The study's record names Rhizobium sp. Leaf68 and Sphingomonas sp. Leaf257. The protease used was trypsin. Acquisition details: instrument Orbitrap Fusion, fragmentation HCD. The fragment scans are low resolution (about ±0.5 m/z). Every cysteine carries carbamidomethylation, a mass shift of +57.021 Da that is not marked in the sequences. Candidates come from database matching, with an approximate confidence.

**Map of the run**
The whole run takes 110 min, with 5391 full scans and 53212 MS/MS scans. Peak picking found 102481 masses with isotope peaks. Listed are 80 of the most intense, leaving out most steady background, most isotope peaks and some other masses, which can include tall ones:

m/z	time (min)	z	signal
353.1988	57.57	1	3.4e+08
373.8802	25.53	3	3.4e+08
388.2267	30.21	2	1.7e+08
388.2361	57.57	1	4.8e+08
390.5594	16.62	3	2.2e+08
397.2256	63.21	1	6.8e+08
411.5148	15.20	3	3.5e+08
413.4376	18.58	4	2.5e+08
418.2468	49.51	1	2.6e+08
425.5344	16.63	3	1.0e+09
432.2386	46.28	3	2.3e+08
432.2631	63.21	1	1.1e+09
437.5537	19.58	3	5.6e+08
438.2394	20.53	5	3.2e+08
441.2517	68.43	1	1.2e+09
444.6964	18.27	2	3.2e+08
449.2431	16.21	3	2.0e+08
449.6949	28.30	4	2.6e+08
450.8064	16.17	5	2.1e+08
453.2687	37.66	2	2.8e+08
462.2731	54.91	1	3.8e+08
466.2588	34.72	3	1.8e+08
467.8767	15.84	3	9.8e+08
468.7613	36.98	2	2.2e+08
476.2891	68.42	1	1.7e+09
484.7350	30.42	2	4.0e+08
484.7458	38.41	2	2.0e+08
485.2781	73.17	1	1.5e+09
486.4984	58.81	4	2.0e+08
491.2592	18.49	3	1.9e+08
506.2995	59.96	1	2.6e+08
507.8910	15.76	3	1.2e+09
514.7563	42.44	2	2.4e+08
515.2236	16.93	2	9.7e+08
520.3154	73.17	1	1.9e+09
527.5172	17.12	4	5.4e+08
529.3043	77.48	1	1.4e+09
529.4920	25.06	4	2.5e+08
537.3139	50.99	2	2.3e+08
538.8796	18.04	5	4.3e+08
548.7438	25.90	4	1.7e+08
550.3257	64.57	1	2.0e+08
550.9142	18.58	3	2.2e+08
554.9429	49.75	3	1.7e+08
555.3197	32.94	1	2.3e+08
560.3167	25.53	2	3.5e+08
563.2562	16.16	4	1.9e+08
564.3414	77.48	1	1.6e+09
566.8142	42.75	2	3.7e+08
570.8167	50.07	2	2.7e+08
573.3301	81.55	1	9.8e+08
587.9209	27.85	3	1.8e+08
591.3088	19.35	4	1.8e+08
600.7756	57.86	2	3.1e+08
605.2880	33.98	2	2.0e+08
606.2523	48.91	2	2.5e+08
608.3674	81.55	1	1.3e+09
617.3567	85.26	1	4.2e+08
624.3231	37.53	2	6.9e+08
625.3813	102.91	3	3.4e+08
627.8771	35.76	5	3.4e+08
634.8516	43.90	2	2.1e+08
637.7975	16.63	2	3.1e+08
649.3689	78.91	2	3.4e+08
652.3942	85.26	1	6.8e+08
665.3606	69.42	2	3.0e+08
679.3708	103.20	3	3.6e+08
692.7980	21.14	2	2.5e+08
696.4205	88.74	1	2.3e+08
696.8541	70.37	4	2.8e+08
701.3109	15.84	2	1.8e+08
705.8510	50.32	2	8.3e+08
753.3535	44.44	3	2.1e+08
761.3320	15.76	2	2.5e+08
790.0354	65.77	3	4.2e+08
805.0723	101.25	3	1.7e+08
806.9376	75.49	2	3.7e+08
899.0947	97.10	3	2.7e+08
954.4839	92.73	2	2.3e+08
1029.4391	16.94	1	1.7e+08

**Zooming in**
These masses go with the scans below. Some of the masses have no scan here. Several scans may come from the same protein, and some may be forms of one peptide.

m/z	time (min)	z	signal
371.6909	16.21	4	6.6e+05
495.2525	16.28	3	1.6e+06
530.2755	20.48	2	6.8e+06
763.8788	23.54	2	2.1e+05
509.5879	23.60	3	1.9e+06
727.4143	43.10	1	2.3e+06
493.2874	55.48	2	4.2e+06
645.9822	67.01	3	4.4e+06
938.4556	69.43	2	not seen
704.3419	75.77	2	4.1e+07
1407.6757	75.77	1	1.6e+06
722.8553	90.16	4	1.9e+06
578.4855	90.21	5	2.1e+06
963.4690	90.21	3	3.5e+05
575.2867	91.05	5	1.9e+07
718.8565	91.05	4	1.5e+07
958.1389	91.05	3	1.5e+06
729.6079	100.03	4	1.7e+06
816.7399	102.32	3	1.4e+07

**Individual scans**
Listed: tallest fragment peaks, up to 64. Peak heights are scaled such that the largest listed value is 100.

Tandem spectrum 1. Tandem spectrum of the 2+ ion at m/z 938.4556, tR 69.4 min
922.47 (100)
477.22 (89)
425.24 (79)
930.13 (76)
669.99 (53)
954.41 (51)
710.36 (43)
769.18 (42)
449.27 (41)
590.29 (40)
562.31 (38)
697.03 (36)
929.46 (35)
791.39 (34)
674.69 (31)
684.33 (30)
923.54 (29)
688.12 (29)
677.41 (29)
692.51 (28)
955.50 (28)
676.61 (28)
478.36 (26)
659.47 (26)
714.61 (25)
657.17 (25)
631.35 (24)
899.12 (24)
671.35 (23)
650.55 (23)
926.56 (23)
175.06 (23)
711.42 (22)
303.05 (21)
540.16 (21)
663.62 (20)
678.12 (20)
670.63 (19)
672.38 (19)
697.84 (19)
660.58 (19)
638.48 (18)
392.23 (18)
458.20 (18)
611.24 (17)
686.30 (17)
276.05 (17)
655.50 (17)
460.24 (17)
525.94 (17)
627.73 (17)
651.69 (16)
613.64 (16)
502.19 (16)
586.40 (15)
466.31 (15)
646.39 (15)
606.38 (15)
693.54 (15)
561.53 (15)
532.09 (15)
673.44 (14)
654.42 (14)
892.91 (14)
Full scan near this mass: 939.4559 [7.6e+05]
ID: (pyro)-QLDHLSNYPDVADHLR, 99%
Annotated peaks:
mz,ion
922.47,y8
477.22,b4
425.24,y3
954.41,b8
710.36,y6
769.18,y13++
590.29,b5
562.31,a5
929.46,precursor-H2O++
791.39,b7
923.54,y8 M+1
677.41,b6
955.50,b8 M+1
478.36,b4 M+1
175.06,y1
711.42,y6 M+1
540.16,y4
611.24,y5
460.24,b4-NH3

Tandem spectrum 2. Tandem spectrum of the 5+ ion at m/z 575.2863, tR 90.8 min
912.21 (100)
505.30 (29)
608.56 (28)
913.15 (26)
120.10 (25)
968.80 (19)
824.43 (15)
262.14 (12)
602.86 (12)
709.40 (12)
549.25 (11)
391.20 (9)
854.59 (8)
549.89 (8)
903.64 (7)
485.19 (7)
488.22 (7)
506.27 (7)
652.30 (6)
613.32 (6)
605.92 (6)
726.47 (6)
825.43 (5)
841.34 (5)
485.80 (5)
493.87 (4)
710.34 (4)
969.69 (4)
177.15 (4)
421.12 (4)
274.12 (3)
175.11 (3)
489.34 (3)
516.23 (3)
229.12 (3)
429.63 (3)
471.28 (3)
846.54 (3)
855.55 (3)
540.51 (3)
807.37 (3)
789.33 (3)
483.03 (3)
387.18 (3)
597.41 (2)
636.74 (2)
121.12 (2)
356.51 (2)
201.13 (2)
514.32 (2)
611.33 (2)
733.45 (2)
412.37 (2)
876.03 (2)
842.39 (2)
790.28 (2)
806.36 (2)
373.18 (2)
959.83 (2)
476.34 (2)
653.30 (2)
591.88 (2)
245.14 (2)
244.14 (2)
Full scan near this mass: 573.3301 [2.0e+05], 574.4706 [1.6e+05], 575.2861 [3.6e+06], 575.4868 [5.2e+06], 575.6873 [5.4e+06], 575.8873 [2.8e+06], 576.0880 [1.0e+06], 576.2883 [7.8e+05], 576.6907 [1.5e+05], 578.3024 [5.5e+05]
ID: MHRGETEQQIVRLEDILDGFNESR, 99%
Annotated peaks:
mz,ion
912.21,b15++
505.30,y4
608.56,b15+++
120.10,imm F
968.80,b16++
824.43,y7
262.14,y2
709.40,y6
549.25,b9++ or y14-H2O+++
391.20,y3
854.59,b14++
488.22,y4-NH3
506.27,y4 M+1
652.30,y5
825.43,y7 M+1
841.34,b7
710.34,y6 M+1
175.11,y1
807.37,y7-NH3
611.33,b5
733.45,b12++
842.39,b7 M+1
806.36,y7-H2O
373.18,y3-H2O
653.30,y5 M+1

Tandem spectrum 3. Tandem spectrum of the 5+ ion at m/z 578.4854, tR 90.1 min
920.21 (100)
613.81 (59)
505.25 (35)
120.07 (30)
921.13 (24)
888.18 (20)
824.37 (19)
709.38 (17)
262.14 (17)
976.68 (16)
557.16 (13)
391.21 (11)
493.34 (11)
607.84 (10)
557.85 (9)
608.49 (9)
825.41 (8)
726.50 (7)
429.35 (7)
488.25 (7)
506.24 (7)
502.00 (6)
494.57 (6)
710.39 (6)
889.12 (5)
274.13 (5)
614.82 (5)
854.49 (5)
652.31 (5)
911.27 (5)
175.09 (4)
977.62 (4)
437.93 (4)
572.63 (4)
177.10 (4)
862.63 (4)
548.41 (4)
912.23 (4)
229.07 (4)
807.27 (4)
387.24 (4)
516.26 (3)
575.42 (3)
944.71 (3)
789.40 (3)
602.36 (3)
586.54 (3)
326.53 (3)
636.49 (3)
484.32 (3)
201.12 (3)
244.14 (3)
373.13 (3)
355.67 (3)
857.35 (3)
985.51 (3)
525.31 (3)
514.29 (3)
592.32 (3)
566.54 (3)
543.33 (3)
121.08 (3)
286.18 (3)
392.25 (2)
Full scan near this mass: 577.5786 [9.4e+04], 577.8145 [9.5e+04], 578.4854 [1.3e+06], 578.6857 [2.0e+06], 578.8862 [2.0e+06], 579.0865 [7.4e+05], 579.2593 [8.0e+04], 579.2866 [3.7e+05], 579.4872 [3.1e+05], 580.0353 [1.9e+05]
Against scan 2, the neutral mass is about 16.00 Da heavier. The peaks in common include scan 2's y1, y2, y3, y4, y5, y6 and y7. Shifted by that mass, divided by the ion's charge: scan 2's b7 to 857.35, b14++ to 862.63, b15++ to 920.21, b16++ to 976.68.
ID: M(ox)HRGETEQQIVRLEDILDGFNESR, 99%
Annotated peaks:
mz,ion
920.21,b15++
613.81,b10++ or b15+++
505.25,y4
120.07,imm F
824.37,y7
709.38,y6
262.14,y2
976.68,b16++
557.16,b9++
391.21,y3
493.34,b8++
825.41,y7 M+1
488.25,y4-NH3
506.24,y4 M+1
652.31,y5
175.09,y1
862.63,b14++
857.35,b7
985.51,b8
392.25,y3 M+1

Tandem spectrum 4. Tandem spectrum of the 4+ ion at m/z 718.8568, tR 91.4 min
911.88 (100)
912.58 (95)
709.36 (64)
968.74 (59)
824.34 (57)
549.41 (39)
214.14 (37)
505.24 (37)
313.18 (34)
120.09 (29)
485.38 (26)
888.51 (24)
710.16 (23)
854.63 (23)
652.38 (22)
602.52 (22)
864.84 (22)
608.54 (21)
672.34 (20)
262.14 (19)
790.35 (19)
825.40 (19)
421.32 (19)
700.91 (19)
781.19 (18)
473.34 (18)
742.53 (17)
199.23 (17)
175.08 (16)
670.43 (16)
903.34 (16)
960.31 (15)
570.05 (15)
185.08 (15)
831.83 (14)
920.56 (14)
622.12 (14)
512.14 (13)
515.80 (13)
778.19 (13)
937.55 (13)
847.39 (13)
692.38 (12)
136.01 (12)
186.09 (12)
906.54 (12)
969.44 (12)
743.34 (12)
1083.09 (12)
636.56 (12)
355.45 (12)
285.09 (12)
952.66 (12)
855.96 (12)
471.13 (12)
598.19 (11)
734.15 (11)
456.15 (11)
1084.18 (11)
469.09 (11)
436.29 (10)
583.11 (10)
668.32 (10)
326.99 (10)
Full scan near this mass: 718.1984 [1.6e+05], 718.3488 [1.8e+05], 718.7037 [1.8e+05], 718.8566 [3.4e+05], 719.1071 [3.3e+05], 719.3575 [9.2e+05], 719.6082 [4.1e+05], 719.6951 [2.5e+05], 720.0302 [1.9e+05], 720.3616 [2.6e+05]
Same neutral mass as scan 2, in a different charge state. Recurring here: that scan's b15++, b16++, y1, y2, y4, y5, y6 and y7.
ID: MHRGETEQQIVRLEDILDGFNESR, 99%
Annotated peaks:
mz,ion
911.88,b15++
709.36,y6
968.74,b16++
824.34,y7
549.41,b9++
505.24,y4
120.09,imm F
485.38,b8++
888.51,y15++
854.63,b14++
652.38,y5
262.14,y2
790.35,b20+++ or b13++
825.40,y7 M+1
421.32,b7++
175.08,y1
937.55,y8
969.44,b8
952.66,y16++

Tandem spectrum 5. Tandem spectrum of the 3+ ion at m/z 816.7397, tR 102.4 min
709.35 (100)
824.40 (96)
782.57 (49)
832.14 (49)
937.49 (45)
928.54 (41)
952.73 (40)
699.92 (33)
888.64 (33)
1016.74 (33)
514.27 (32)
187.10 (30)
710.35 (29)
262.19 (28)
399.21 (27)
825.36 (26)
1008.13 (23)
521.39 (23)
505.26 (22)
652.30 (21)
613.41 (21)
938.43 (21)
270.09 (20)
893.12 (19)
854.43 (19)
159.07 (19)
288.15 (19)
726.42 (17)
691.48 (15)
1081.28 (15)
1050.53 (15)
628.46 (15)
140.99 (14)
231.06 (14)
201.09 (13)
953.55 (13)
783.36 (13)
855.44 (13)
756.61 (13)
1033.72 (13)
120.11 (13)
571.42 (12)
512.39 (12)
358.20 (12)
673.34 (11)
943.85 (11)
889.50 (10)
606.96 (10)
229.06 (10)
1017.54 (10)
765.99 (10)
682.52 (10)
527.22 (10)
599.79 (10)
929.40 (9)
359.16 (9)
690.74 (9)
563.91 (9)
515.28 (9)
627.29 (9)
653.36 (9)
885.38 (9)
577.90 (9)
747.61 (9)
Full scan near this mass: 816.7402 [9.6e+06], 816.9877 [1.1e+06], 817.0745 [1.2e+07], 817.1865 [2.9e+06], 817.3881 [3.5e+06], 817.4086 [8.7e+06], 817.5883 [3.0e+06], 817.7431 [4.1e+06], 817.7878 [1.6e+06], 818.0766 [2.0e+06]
Compared with scan 2, this peptide measures about 424.20 Da lighter. The peaks in common include scan 2's y2, y4, y5, y6 and y7. Shifted by that mass, divided by the ion's charge: scan 2's b5 to 187.10 (b2 here), b12++ to 521.39 (b9++ here), b15++ to 699.92 (b12++ here), b16++ to 756.61 (b13++ here).
ID: GETEQQIVRLEDILDGFNESR, 99%
Annotated peaks:
mz,ion
709.35,y6
824.40,y7
782.57,y13++
832.14,y14++
937.49,y8
952.73,y16++
699.92,b12++
888.64,y15++
1016.74,y17++
187.10,b2
710.35,y6 M+1
262.19,y2
399.21,b4-H2O
825.36,y7 M+1
521.39,b9++
505.26,y4
652.30,y5
938.43,y8 M+1
270.09,b3-H2O
159.07,a2
288.15,b3
1081.28,y18++
1050.53,y9
756.61,b13++
120.11,imm F
673.34,b6
527.22,b5-H2O
653.36,y5 M+1
885.38,b8
577.90,b10++

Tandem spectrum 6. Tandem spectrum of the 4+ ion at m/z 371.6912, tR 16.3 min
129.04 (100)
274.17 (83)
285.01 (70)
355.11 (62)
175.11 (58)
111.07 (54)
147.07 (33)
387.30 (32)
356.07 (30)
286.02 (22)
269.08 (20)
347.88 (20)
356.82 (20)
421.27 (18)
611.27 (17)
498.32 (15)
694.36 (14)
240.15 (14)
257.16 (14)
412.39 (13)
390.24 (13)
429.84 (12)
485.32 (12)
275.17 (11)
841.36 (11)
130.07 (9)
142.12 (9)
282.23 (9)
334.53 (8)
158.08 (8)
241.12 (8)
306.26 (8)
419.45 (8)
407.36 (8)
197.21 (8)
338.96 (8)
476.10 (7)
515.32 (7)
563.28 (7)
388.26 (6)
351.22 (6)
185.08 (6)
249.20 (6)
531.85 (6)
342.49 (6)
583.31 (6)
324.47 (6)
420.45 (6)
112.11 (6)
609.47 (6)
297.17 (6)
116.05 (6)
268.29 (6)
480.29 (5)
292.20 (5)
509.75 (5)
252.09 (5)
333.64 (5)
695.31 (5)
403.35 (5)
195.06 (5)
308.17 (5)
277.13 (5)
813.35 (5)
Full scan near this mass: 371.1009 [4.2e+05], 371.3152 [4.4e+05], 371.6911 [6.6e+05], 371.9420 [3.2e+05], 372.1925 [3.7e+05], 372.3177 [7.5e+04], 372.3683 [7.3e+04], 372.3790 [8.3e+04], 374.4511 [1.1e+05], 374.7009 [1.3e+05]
Relative to scan 2, the neutral mass is about 1388.66 Da lighter. The peaks in common include scan 2's b5, b7 and y1.
ID: MHRGETEQQIVR, 99%
Annotated peaks:
mz,ion
274.17,y2
175.11,y1
387.30,y3
269.08,b2
347.88,b6-H2O++
421.27,b7++
611.27,b5
498.32,y4-NH3
257.16,y2-NH3
412.39,b7-H2O++
485.32,b8++
841.36,b7
158.08,y1-NH3
306.26,b5++
515.32,y4
388.26,y3 M+1
583.31,a5

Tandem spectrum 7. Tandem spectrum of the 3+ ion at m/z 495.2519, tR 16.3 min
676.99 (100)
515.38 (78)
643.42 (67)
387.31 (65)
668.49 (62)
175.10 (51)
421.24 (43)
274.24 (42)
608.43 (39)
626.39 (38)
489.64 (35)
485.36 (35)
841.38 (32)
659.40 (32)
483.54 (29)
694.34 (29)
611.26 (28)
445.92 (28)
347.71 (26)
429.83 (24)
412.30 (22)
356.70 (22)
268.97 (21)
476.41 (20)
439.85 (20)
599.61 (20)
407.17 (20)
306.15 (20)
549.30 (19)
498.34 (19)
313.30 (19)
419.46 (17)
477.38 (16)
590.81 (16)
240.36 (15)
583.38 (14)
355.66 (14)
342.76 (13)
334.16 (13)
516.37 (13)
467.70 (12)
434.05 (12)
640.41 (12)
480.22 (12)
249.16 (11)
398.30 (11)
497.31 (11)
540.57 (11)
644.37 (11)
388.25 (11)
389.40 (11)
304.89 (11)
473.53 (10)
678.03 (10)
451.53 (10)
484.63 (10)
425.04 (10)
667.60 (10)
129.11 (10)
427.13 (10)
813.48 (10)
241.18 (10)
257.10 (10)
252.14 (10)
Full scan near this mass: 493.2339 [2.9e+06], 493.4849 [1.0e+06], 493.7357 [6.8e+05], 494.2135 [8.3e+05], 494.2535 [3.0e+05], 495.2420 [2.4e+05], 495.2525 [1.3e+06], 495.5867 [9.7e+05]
Same neutral mass as scan 6, at another charge and at about the same time. The peaks in common include scan 6's b5++, b7, b7++, b8++, y1, y2, y3 and y4.
ID: MHRGETEQQIVR, 99%
Annotated peaks:
mz,ion
676.99,y11++
515.38,y4
643.42,y5
387.31,y3
175.10,y1
421.24,b7++
274.24,y2
608.43,y10++
626.39,y5-NH3
489.64,precursor-H2O+++
485.36,b8++
841.38,b7
694.34,b6-H2O
611.26,b5
412.30,b7-H2O++
356.70,b6++
476.41,b8-H2O++
407.17,b3-H2O
306.15,b5++
549.30,b9++
498.34,y4-NH3
516.37,y4 M+1
497.31,y4-H2O
644.37,y5 M+1
388.25,y3 M+1

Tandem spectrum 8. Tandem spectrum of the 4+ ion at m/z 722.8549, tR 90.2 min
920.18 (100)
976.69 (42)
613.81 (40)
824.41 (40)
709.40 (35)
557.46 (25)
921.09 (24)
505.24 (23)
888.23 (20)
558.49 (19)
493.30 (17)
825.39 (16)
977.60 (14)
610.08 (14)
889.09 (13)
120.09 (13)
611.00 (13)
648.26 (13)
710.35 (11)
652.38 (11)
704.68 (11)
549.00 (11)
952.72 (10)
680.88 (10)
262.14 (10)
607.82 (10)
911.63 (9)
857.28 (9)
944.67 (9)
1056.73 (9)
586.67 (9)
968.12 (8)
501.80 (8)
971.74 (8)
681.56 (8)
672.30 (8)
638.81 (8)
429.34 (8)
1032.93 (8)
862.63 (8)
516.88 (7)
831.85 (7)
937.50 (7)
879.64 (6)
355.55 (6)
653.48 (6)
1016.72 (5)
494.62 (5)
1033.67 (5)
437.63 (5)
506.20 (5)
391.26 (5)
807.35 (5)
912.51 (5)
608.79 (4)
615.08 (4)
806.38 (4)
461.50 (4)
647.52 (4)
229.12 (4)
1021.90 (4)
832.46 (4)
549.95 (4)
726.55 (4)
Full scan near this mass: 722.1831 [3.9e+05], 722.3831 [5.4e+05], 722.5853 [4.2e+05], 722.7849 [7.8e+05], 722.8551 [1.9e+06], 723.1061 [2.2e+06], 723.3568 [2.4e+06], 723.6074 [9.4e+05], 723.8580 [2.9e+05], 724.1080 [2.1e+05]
The same neutral mass as scan 3, at another charge and at about the same time. The peaks in common include that scan's b15++, b16++, y2, y3, y4, y5, y6 and y7.
ID: M(ox)HRGETEQQIVRLEDILDGFNESR, 99%
Annotated peaks:
mz,ion
920.18,b15++
976.69,b16++
613.81,b10++ or b15+++
824.41,y7
709.40,y6
557.46,b9++
505.24,y4
493.30,b8++
825.39,y7 M+1
120.09,imm F
652.38,y5
704.68,y12++
952.72,y16++
262.14,y2
857.28,b7
429.34,b7++
862.63,b14++
937.50,y8
879.64,y15-H2O++
653.48,y5 M+1
1016.72,y17++
506.20,y4 M+1
391.26,y3
807.35,y7-NH3
806.38,y7-H2O

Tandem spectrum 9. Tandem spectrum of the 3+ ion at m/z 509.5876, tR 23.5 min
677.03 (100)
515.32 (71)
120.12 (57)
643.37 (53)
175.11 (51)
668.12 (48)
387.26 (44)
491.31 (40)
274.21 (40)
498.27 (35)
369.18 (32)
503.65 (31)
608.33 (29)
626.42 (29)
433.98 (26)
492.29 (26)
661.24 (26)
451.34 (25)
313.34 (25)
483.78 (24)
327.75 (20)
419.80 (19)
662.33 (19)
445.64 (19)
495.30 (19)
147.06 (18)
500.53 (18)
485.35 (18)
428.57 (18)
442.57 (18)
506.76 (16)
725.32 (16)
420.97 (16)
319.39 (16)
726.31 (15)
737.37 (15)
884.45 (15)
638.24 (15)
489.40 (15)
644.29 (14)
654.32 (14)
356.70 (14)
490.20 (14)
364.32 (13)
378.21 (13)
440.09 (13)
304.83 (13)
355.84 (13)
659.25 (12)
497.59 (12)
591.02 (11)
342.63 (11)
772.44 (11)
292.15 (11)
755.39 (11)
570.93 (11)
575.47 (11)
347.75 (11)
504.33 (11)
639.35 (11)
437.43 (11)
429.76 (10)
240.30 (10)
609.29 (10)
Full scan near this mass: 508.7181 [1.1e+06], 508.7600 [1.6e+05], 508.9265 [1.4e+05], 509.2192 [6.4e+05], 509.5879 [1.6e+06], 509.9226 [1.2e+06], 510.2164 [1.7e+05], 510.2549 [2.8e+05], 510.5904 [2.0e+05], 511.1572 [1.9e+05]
Compared with scan 6, the neutral mass is about 43.01 Da heavier. The peaks in common include scan 6's y1, y2, y3 and y4. Shifted by that mass, divided by the ion's charge: scan 6's b5 to 654.32, b5++ to 327.75, b7 to 884.45, b8++ to 506.76.
ID: (carb)-MHRGETEQQIVR, 85% or other, 15%
Annotated peaks:
mz,ion
677.03,y11++ or b11++
515.32,y4
643.37,y5
175.11,y1
387.26,y3
274.21,y2
369.18,y3-H2O or b6-H2O++
503.65,precursor-H2O+++
608.33,y10++
327.75,b5++
147.06,a1
506.76,b8++
884.45,b7
644.29,y5 M+1
654.32,b5
772.44,y6
755.39,b6 or y6-NH3
570.93,b9++
437.43,y7++

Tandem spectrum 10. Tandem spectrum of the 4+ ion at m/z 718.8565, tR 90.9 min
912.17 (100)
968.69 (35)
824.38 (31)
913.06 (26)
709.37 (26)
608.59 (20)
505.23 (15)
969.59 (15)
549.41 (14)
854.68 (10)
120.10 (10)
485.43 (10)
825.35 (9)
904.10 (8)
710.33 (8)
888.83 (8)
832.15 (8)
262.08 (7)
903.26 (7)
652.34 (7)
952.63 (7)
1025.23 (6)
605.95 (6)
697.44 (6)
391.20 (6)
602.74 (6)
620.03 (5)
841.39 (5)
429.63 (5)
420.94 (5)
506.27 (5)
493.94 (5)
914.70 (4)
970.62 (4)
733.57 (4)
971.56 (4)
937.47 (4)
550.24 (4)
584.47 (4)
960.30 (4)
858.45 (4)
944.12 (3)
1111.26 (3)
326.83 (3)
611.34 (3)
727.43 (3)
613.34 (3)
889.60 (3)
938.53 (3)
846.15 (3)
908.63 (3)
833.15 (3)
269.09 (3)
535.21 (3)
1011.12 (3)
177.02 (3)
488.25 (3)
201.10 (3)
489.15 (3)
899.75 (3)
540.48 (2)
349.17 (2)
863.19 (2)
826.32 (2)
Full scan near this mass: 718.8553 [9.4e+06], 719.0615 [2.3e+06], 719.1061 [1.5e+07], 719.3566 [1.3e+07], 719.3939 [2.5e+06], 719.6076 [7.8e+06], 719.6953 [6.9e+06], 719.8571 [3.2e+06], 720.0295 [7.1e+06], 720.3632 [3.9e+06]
The same precursor as scan 4 and at about the same time. The peaks in common include scan 4's b15++, b16++, y4, y5, y6, y7, y8 and y16++.
ID: MHRGETEQQIVRLEDILDGFNESR, 99%
Annotated peaks:
mz,ion
912.17,b15++
968.69,b16++
824.38,y7
709.37,y6
608.59,b15+++
505.23,y4
549.41,b9++
854.68,b14++
120.10,imm F
485.43,b8++
825.35,y7 M+1
710.33,y6 M+1
832.15,y14++
652.34,y5
952.63,y16++
1025.23,b17++
391.20,y3
841.39,b7
506.27,y4 M+1
733.57,b12++
937.47,y8
1111.26,b19++
611.34,b5
269.09,b2
488.25,y4-NH3

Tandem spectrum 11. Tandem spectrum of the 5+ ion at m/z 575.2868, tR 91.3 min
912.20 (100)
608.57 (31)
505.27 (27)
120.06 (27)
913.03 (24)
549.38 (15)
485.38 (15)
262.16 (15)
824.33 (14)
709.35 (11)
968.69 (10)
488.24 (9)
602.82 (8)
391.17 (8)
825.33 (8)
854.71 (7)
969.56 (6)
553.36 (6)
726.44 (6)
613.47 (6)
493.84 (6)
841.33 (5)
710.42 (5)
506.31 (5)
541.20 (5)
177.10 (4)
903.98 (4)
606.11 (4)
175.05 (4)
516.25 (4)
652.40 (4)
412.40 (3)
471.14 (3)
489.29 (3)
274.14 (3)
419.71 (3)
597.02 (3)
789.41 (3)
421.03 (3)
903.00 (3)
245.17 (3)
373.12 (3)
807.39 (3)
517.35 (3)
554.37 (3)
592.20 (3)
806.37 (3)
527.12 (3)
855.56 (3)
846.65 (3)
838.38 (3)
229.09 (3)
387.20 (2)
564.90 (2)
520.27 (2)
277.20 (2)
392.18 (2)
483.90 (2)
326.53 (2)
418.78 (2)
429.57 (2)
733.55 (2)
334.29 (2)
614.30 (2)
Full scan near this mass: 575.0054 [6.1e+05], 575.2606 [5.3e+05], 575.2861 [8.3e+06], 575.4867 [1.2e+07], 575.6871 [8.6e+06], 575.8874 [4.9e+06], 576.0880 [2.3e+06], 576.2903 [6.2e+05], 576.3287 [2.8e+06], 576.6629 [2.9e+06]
Same neutral mass as scan 4, in a different charge state and at about the same time. Shared peaks include scan 4's b15++, b16++, y1, y2, y4, y5, y6 and y7.
ID: MHRGETEQQIVRLEDILDGFNESR, 99%
Annotated peaks:
mz,ion
912.20,b15++
608.57,b15+++
505.27,y4
120.06,imm F
549.38,b9++
485.38,b8++
262.16,y2
824.33,y7
709.35,y6
968.69,b16++
488.24,y4-NH3
391.17,y3
825.33,y7 M+1
841.33,b7
710.42,y6 M+1
506.31,y4 M+1
175.05,y1
652.40,y5
489.29,y4-NH3 M+1
245.17,y2-NH3
806.37,y7-H2O
392.18,y3 M+1

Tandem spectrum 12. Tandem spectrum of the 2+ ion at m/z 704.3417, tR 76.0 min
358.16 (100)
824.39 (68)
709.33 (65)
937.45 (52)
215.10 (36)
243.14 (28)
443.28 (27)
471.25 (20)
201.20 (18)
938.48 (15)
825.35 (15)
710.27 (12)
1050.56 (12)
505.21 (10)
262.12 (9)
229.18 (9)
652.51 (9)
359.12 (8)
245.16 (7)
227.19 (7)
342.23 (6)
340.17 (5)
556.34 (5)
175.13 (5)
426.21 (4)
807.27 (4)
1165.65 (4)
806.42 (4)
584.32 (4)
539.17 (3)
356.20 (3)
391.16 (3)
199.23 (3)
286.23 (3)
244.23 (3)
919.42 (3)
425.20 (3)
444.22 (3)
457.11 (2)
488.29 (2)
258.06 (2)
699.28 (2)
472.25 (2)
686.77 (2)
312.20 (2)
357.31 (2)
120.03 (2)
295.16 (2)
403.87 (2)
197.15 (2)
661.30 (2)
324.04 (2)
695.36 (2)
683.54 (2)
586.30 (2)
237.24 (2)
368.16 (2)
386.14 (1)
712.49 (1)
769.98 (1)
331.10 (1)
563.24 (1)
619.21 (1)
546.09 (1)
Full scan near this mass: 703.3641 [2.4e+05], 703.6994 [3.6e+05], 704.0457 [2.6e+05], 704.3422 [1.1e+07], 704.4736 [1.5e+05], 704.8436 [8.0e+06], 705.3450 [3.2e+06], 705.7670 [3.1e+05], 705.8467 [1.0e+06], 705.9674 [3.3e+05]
Against scan 5, the neutral mass is about 1040.53 Da lighter. The peaks in common include that scan's y2, y4, y5, y6, y7, y8 and y9.
ID: LEDILDGFNESR, 99%
Annotated peaks:
mz,ion
358.16,b3
824.39,y7
709.33,y6
937.45,y8
215.10,a2
243.14,b2
443.28,a4
471.25,b4
938.48,y8 M+1
825.35,y7 M+1
710.27,y6 M+1
1050.56,y9
505.21,y4
262.12,y2
652.51,y5
359.12,b3 M+1
245.16,y2-NH3
340.17,b3-H2O
556.34,a5
175.13,y1
807.27,y7-NH3
1165.65,y10
806.42,y7-H2O
584.32,b5
391.16,y3
919.42,y8-H2O
488.29,y4-NH3
699.28,b6
472.25,b4 M+1
120.03,imm F

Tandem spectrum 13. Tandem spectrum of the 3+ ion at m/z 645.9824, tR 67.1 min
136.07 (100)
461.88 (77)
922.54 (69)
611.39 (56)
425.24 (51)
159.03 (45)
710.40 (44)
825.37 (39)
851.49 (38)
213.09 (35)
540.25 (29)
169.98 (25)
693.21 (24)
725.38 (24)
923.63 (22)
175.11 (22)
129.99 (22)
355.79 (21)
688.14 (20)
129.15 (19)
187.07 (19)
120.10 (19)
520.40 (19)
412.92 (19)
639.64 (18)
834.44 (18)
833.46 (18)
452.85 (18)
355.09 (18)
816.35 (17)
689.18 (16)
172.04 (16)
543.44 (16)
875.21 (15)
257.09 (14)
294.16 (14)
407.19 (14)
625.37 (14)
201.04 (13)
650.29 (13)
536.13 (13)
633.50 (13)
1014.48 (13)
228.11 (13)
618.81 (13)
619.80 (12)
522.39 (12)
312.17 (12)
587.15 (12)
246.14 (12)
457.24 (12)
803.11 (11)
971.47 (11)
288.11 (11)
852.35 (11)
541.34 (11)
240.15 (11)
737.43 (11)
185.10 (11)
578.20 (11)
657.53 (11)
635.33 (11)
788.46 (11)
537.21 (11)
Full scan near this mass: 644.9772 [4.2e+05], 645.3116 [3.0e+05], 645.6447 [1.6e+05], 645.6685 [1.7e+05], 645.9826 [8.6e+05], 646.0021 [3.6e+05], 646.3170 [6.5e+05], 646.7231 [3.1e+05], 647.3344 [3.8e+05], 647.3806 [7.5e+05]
Relative to scan 1, this peptide measures about 60.03 Da heavier. The peaks in common include that scan's y1, y3, y4, y5, y6 and y8. Moved by the same mass: scan 1's b5 to 650.29, b6 to 737.43, b7 to 851.49, b8 to 1014.48.
ID: (carb)-QLDHLSNYPDVADHLR, 85% or other, 15%
Annotated peaks:
mz,ion
136.07,imm Y
461.88,y8++
922.54,y8
611.39,y5
425.24,y3
710.40,y6
825.37,y7
851.49,b7
213.09,y3++
540.25,y4
923.63,y8 M+1
175.11,y1
355.79,y6++
172.04,b1
543.44,y9++
257.09,a2
650.29,b5
1014.48,b8
288.11,y2
852.35,b7 M+1
541.34,y4 M+1
737.43,b6

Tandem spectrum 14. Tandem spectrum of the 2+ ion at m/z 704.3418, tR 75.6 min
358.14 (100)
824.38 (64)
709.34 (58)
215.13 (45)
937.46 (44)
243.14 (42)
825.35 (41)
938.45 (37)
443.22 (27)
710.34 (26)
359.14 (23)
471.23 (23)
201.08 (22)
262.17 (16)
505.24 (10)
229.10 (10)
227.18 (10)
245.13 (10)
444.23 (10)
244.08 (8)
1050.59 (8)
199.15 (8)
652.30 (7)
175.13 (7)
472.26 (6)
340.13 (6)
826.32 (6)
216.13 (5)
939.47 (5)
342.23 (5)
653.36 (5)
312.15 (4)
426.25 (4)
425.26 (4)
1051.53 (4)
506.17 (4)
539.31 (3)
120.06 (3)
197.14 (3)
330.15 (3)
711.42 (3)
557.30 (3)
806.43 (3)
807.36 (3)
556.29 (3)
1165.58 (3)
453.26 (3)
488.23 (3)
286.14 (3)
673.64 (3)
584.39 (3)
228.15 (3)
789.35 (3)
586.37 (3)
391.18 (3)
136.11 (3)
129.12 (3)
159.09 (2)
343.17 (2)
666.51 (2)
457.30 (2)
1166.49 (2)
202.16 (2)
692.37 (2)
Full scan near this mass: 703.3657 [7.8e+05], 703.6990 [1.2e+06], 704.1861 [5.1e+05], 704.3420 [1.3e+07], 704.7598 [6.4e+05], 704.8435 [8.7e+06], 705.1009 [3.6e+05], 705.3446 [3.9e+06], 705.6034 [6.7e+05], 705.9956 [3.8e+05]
The same precursor as scan 12 and at about the same time. The peaks in common include scan 12's y3, y4, y5, y6, y7, y8, y9 and y10.
ID: LEDILDGFNESR, 99%
Annotated peaks:
mz,ion
358.14,b3
824.38,y7
709.34,y6
215.13,a2
937.46,y8
243.14,b2
825.35,y7 M+1
443.22,a4
710.34,y6 M+1
359.14,b3 M+1
471.23,b4
262.17,y2
505.24,y4
245.13,y2-NH3
1050.59,y9
652.30,y5
175.13,y1
472.26,b4 M+1
340.13,b3-H2O
1051.53,y9 M+1
506.17,y4 M+1
120.06,imm F
330.15,a3
806.43,y7-H2O
556.29,a5
1165.58,y10
453.26,b4-H2O
488.23,y4-NH3
584.39,b5
391.18,y3
1166.49,y10 M+1
692.37,y6-NH3

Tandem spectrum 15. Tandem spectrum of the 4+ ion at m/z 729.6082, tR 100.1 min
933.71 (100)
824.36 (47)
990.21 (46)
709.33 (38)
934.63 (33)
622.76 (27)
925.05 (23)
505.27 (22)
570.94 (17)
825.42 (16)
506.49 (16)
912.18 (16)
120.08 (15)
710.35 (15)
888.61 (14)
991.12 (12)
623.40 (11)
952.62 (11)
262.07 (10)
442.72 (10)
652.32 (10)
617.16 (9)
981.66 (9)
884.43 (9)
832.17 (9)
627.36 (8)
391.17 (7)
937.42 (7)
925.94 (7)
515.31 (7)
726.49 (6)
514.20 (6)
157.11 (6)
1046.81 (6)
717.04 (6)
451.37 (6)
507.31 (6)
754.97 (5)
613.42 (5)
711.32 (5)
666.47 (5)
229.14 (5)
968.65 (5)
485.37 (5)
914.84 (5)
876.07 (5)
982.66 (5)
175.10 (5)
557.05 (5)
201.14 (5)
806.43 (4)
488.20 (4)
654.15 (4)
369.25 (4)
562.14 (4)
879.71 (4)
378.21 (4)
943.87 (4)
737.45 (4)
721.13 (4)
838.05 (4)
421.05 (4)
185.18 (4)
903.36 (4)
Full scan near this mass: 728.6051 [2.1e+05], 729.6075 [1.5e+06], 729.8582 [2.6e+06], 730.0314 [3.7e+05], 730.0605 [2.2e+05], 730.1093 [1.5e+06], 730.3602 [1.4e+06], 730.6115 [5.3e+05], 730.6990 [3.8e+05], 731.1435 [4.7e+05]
Compared with scan 4, the neutral mass is about 43.01 Da heavier. Recurring here: scan 4's y2, y4, y5, y6, y7, y8, y15++ and y16++. Moved by the same mass, divided by the ion's charge: scan 4's b7++ to 442.72, b9++ to 570.94, b14++ to 876.07, b15++ to 933.71, b16++ to 990.21.
ID: (carb)-MHRGETEQQIVRLEDILDGFNESR, 55% or other, 45%
Annotated peaks:
mz,ion
933.71,b15++
824.36,y7
990.21,b16++
709.33,y6
622.76,b15+++
505.27,y4
570.94,b9++
825.42,y7 M+1
120.08,imm F
710.35,y6 M+1
888.61,y15++
952.62,y16++
262.07,y2
442.72,b7++
652.32,y5
884.43,b7
832.17,y14++
627.36,b10++
391.17,y3
937.42,y8
876.07,b14++
806.43,y7-H2O
488.20,y4-NH3
378.21,b6++

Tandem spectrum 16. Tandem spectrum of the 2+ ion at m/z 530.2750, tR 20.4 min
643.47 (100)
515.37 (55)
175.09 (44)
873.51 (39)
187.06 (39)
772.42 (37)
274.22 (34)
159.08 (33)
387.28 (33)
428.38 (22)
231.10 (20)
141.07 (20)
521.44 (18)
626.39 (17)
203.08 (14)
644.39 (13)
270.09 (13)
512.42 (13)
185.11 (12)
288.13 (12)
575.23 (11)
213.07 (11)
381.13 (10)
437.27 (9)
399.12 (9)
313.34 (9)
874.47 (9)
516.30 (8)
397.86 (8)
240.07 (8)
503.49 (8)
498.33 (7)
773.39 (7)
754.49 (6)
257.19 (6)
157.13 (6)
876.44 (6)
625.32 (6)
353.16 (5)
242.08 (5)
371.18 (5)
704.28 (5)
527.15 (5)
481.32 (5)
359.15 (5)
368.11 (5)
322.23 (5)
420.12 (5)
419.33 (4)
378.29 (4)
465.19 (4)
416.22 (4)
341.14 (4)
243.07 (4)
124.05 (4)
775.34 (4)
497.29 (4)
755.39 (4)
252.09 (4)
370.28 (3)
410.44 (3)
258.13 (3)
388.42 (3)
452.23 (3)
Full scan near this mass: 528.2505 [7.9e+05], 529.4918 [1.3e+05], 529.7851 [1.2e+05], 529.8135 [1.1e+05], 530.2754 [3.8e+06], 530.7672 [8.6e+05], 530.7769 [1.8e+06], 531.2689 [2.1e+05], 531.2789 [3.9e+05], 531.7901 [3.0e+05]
Against scan 7, this peptide measures about 424.20 Da lighter. Recurring here: scan 7's y1, y2, y3, y4 and y5. Moved by the same mass: that scan's b5 to 187.06 (b2 here).
ID: GETEQQIVR, 99%
Annotated peaks:
mz,ion
643.47,y5
515.37,y4
175.09,y1
873.51,y7
187.06,b2
772.42,y6
274.22,y2
159.08,a2
387.28,y3
428.38,y7-H2O++
521.44,precursor-H2O++
626.39,y5-NH3
644.39,y5 M+1
270.09,b3-H2O
288.13,b3
437.27,y7++
399.12,b4-H2O
874.47,y7 M+1
516.30,y4 M+1
498.33,y4-NH3
773.39,y6 M+1
754.49,y6-H2O
257.19,y2-NH3
157.13,y1-H2O
527.15,b5-H2O
322.23,y5++
497.29,y4-H2O
370.28,y3-NH3
388.42,y3 M+1

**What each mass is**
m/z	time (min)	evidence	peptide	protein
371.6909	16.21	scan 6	MHRGETEQQIVR	Ferritin-like domain-containing protein (A0ABU5LRJ0)
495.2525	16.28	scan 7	MHRGETEQQIVR	Ferritin-like domain-containing protein (A0ABU5LRJ0)
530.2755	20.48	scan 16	GETEQQIVR	Ferritin-like domain-containing protein (A0ABU5LRJ0)
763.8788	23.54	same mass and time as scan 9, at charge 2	(carb)-MHRGETEQQIVR	Ferritin-like domain-containing protein (A0ABU5LRJ0)
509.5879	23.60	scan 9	(carb)-MHRGETEQQIVR	Ferritin-like domain-containing protein (A0ABU5LRJ0)
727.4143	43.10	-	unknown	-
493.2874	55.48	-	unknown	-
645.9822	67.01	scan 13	(carb)-QLDHLSNYPDVADHLR	Ferritin-like domain-containing protein (A0ABU5LRJ0)
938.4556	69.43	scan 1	(pyro)-QLDHLSNYPDVADHLR	Ferritin-like domain-containing protein (A0ABU5LRJ0)
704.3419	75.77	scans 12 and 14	LEDILDGFNESR	Ferritin-like domain-containing protein (A0ABU5LRJ0)
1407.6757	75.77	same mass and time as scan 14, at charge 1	LEDILDGFNESR	Ferritin-like domain-containing protein (A0ABU5LRJ0)
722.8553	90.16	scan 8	M(ox)HRGETEQQIVRLEDILDGFNESR	Ferritin-like domain-containing protein (A0ABU5LRJ0)
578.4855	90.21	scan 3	M(ox)HRGETEQQIVRLEDILDGFNESR	Ferritin-like domain-containing protein (A0ABU5LRJ0)
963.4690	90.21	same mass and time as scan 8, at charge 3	M(ox)HRGETEQQIVRLEDILDGFNESR	Ferritin-like domain-containing protein (A0ABU5LRJ0)
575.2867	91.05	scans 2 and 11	MHRGETEQQIVRLEDILDGFNESR	Ferritin-like domain-containing protein (A0ABU5LRJ0)
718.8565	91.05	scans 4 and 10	MHRGETEQQIVRLEDILDGFNESR	Ferritin-like domain-containing protein (A0ABU5LRJ0)
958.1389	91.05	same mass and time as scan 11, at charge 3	MHRGETEQQIVRLEDILDGFNESR	Ferritin-like domain-containing protein (A0ABU5LRJ0)
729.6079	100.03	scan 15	(carb)-MHRGETEQQIVRLEDILDGFNESR (uncertain)	Ferritin-like domain-containing protein (A0ABU5LRJ0), if the peptide is right
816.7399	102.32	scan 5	GETEQQIVRLEDILDGFNESR	Ferritin-like domain-containing protein (A0ABU5LRJ0)

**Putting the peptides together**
- Scans 1, 2, 3, 4, 5, 6, 7, 8, 9, 10, 11, 12, 13, 14 and 16: 6 peptides of Ferritin-like domain-containing protein (N4G62_11010, A0ABU5LRJ0, Sphingomonas sanguinis). These scans cover residues 34-73 of its 173 residues. Scan 15 may belong here too.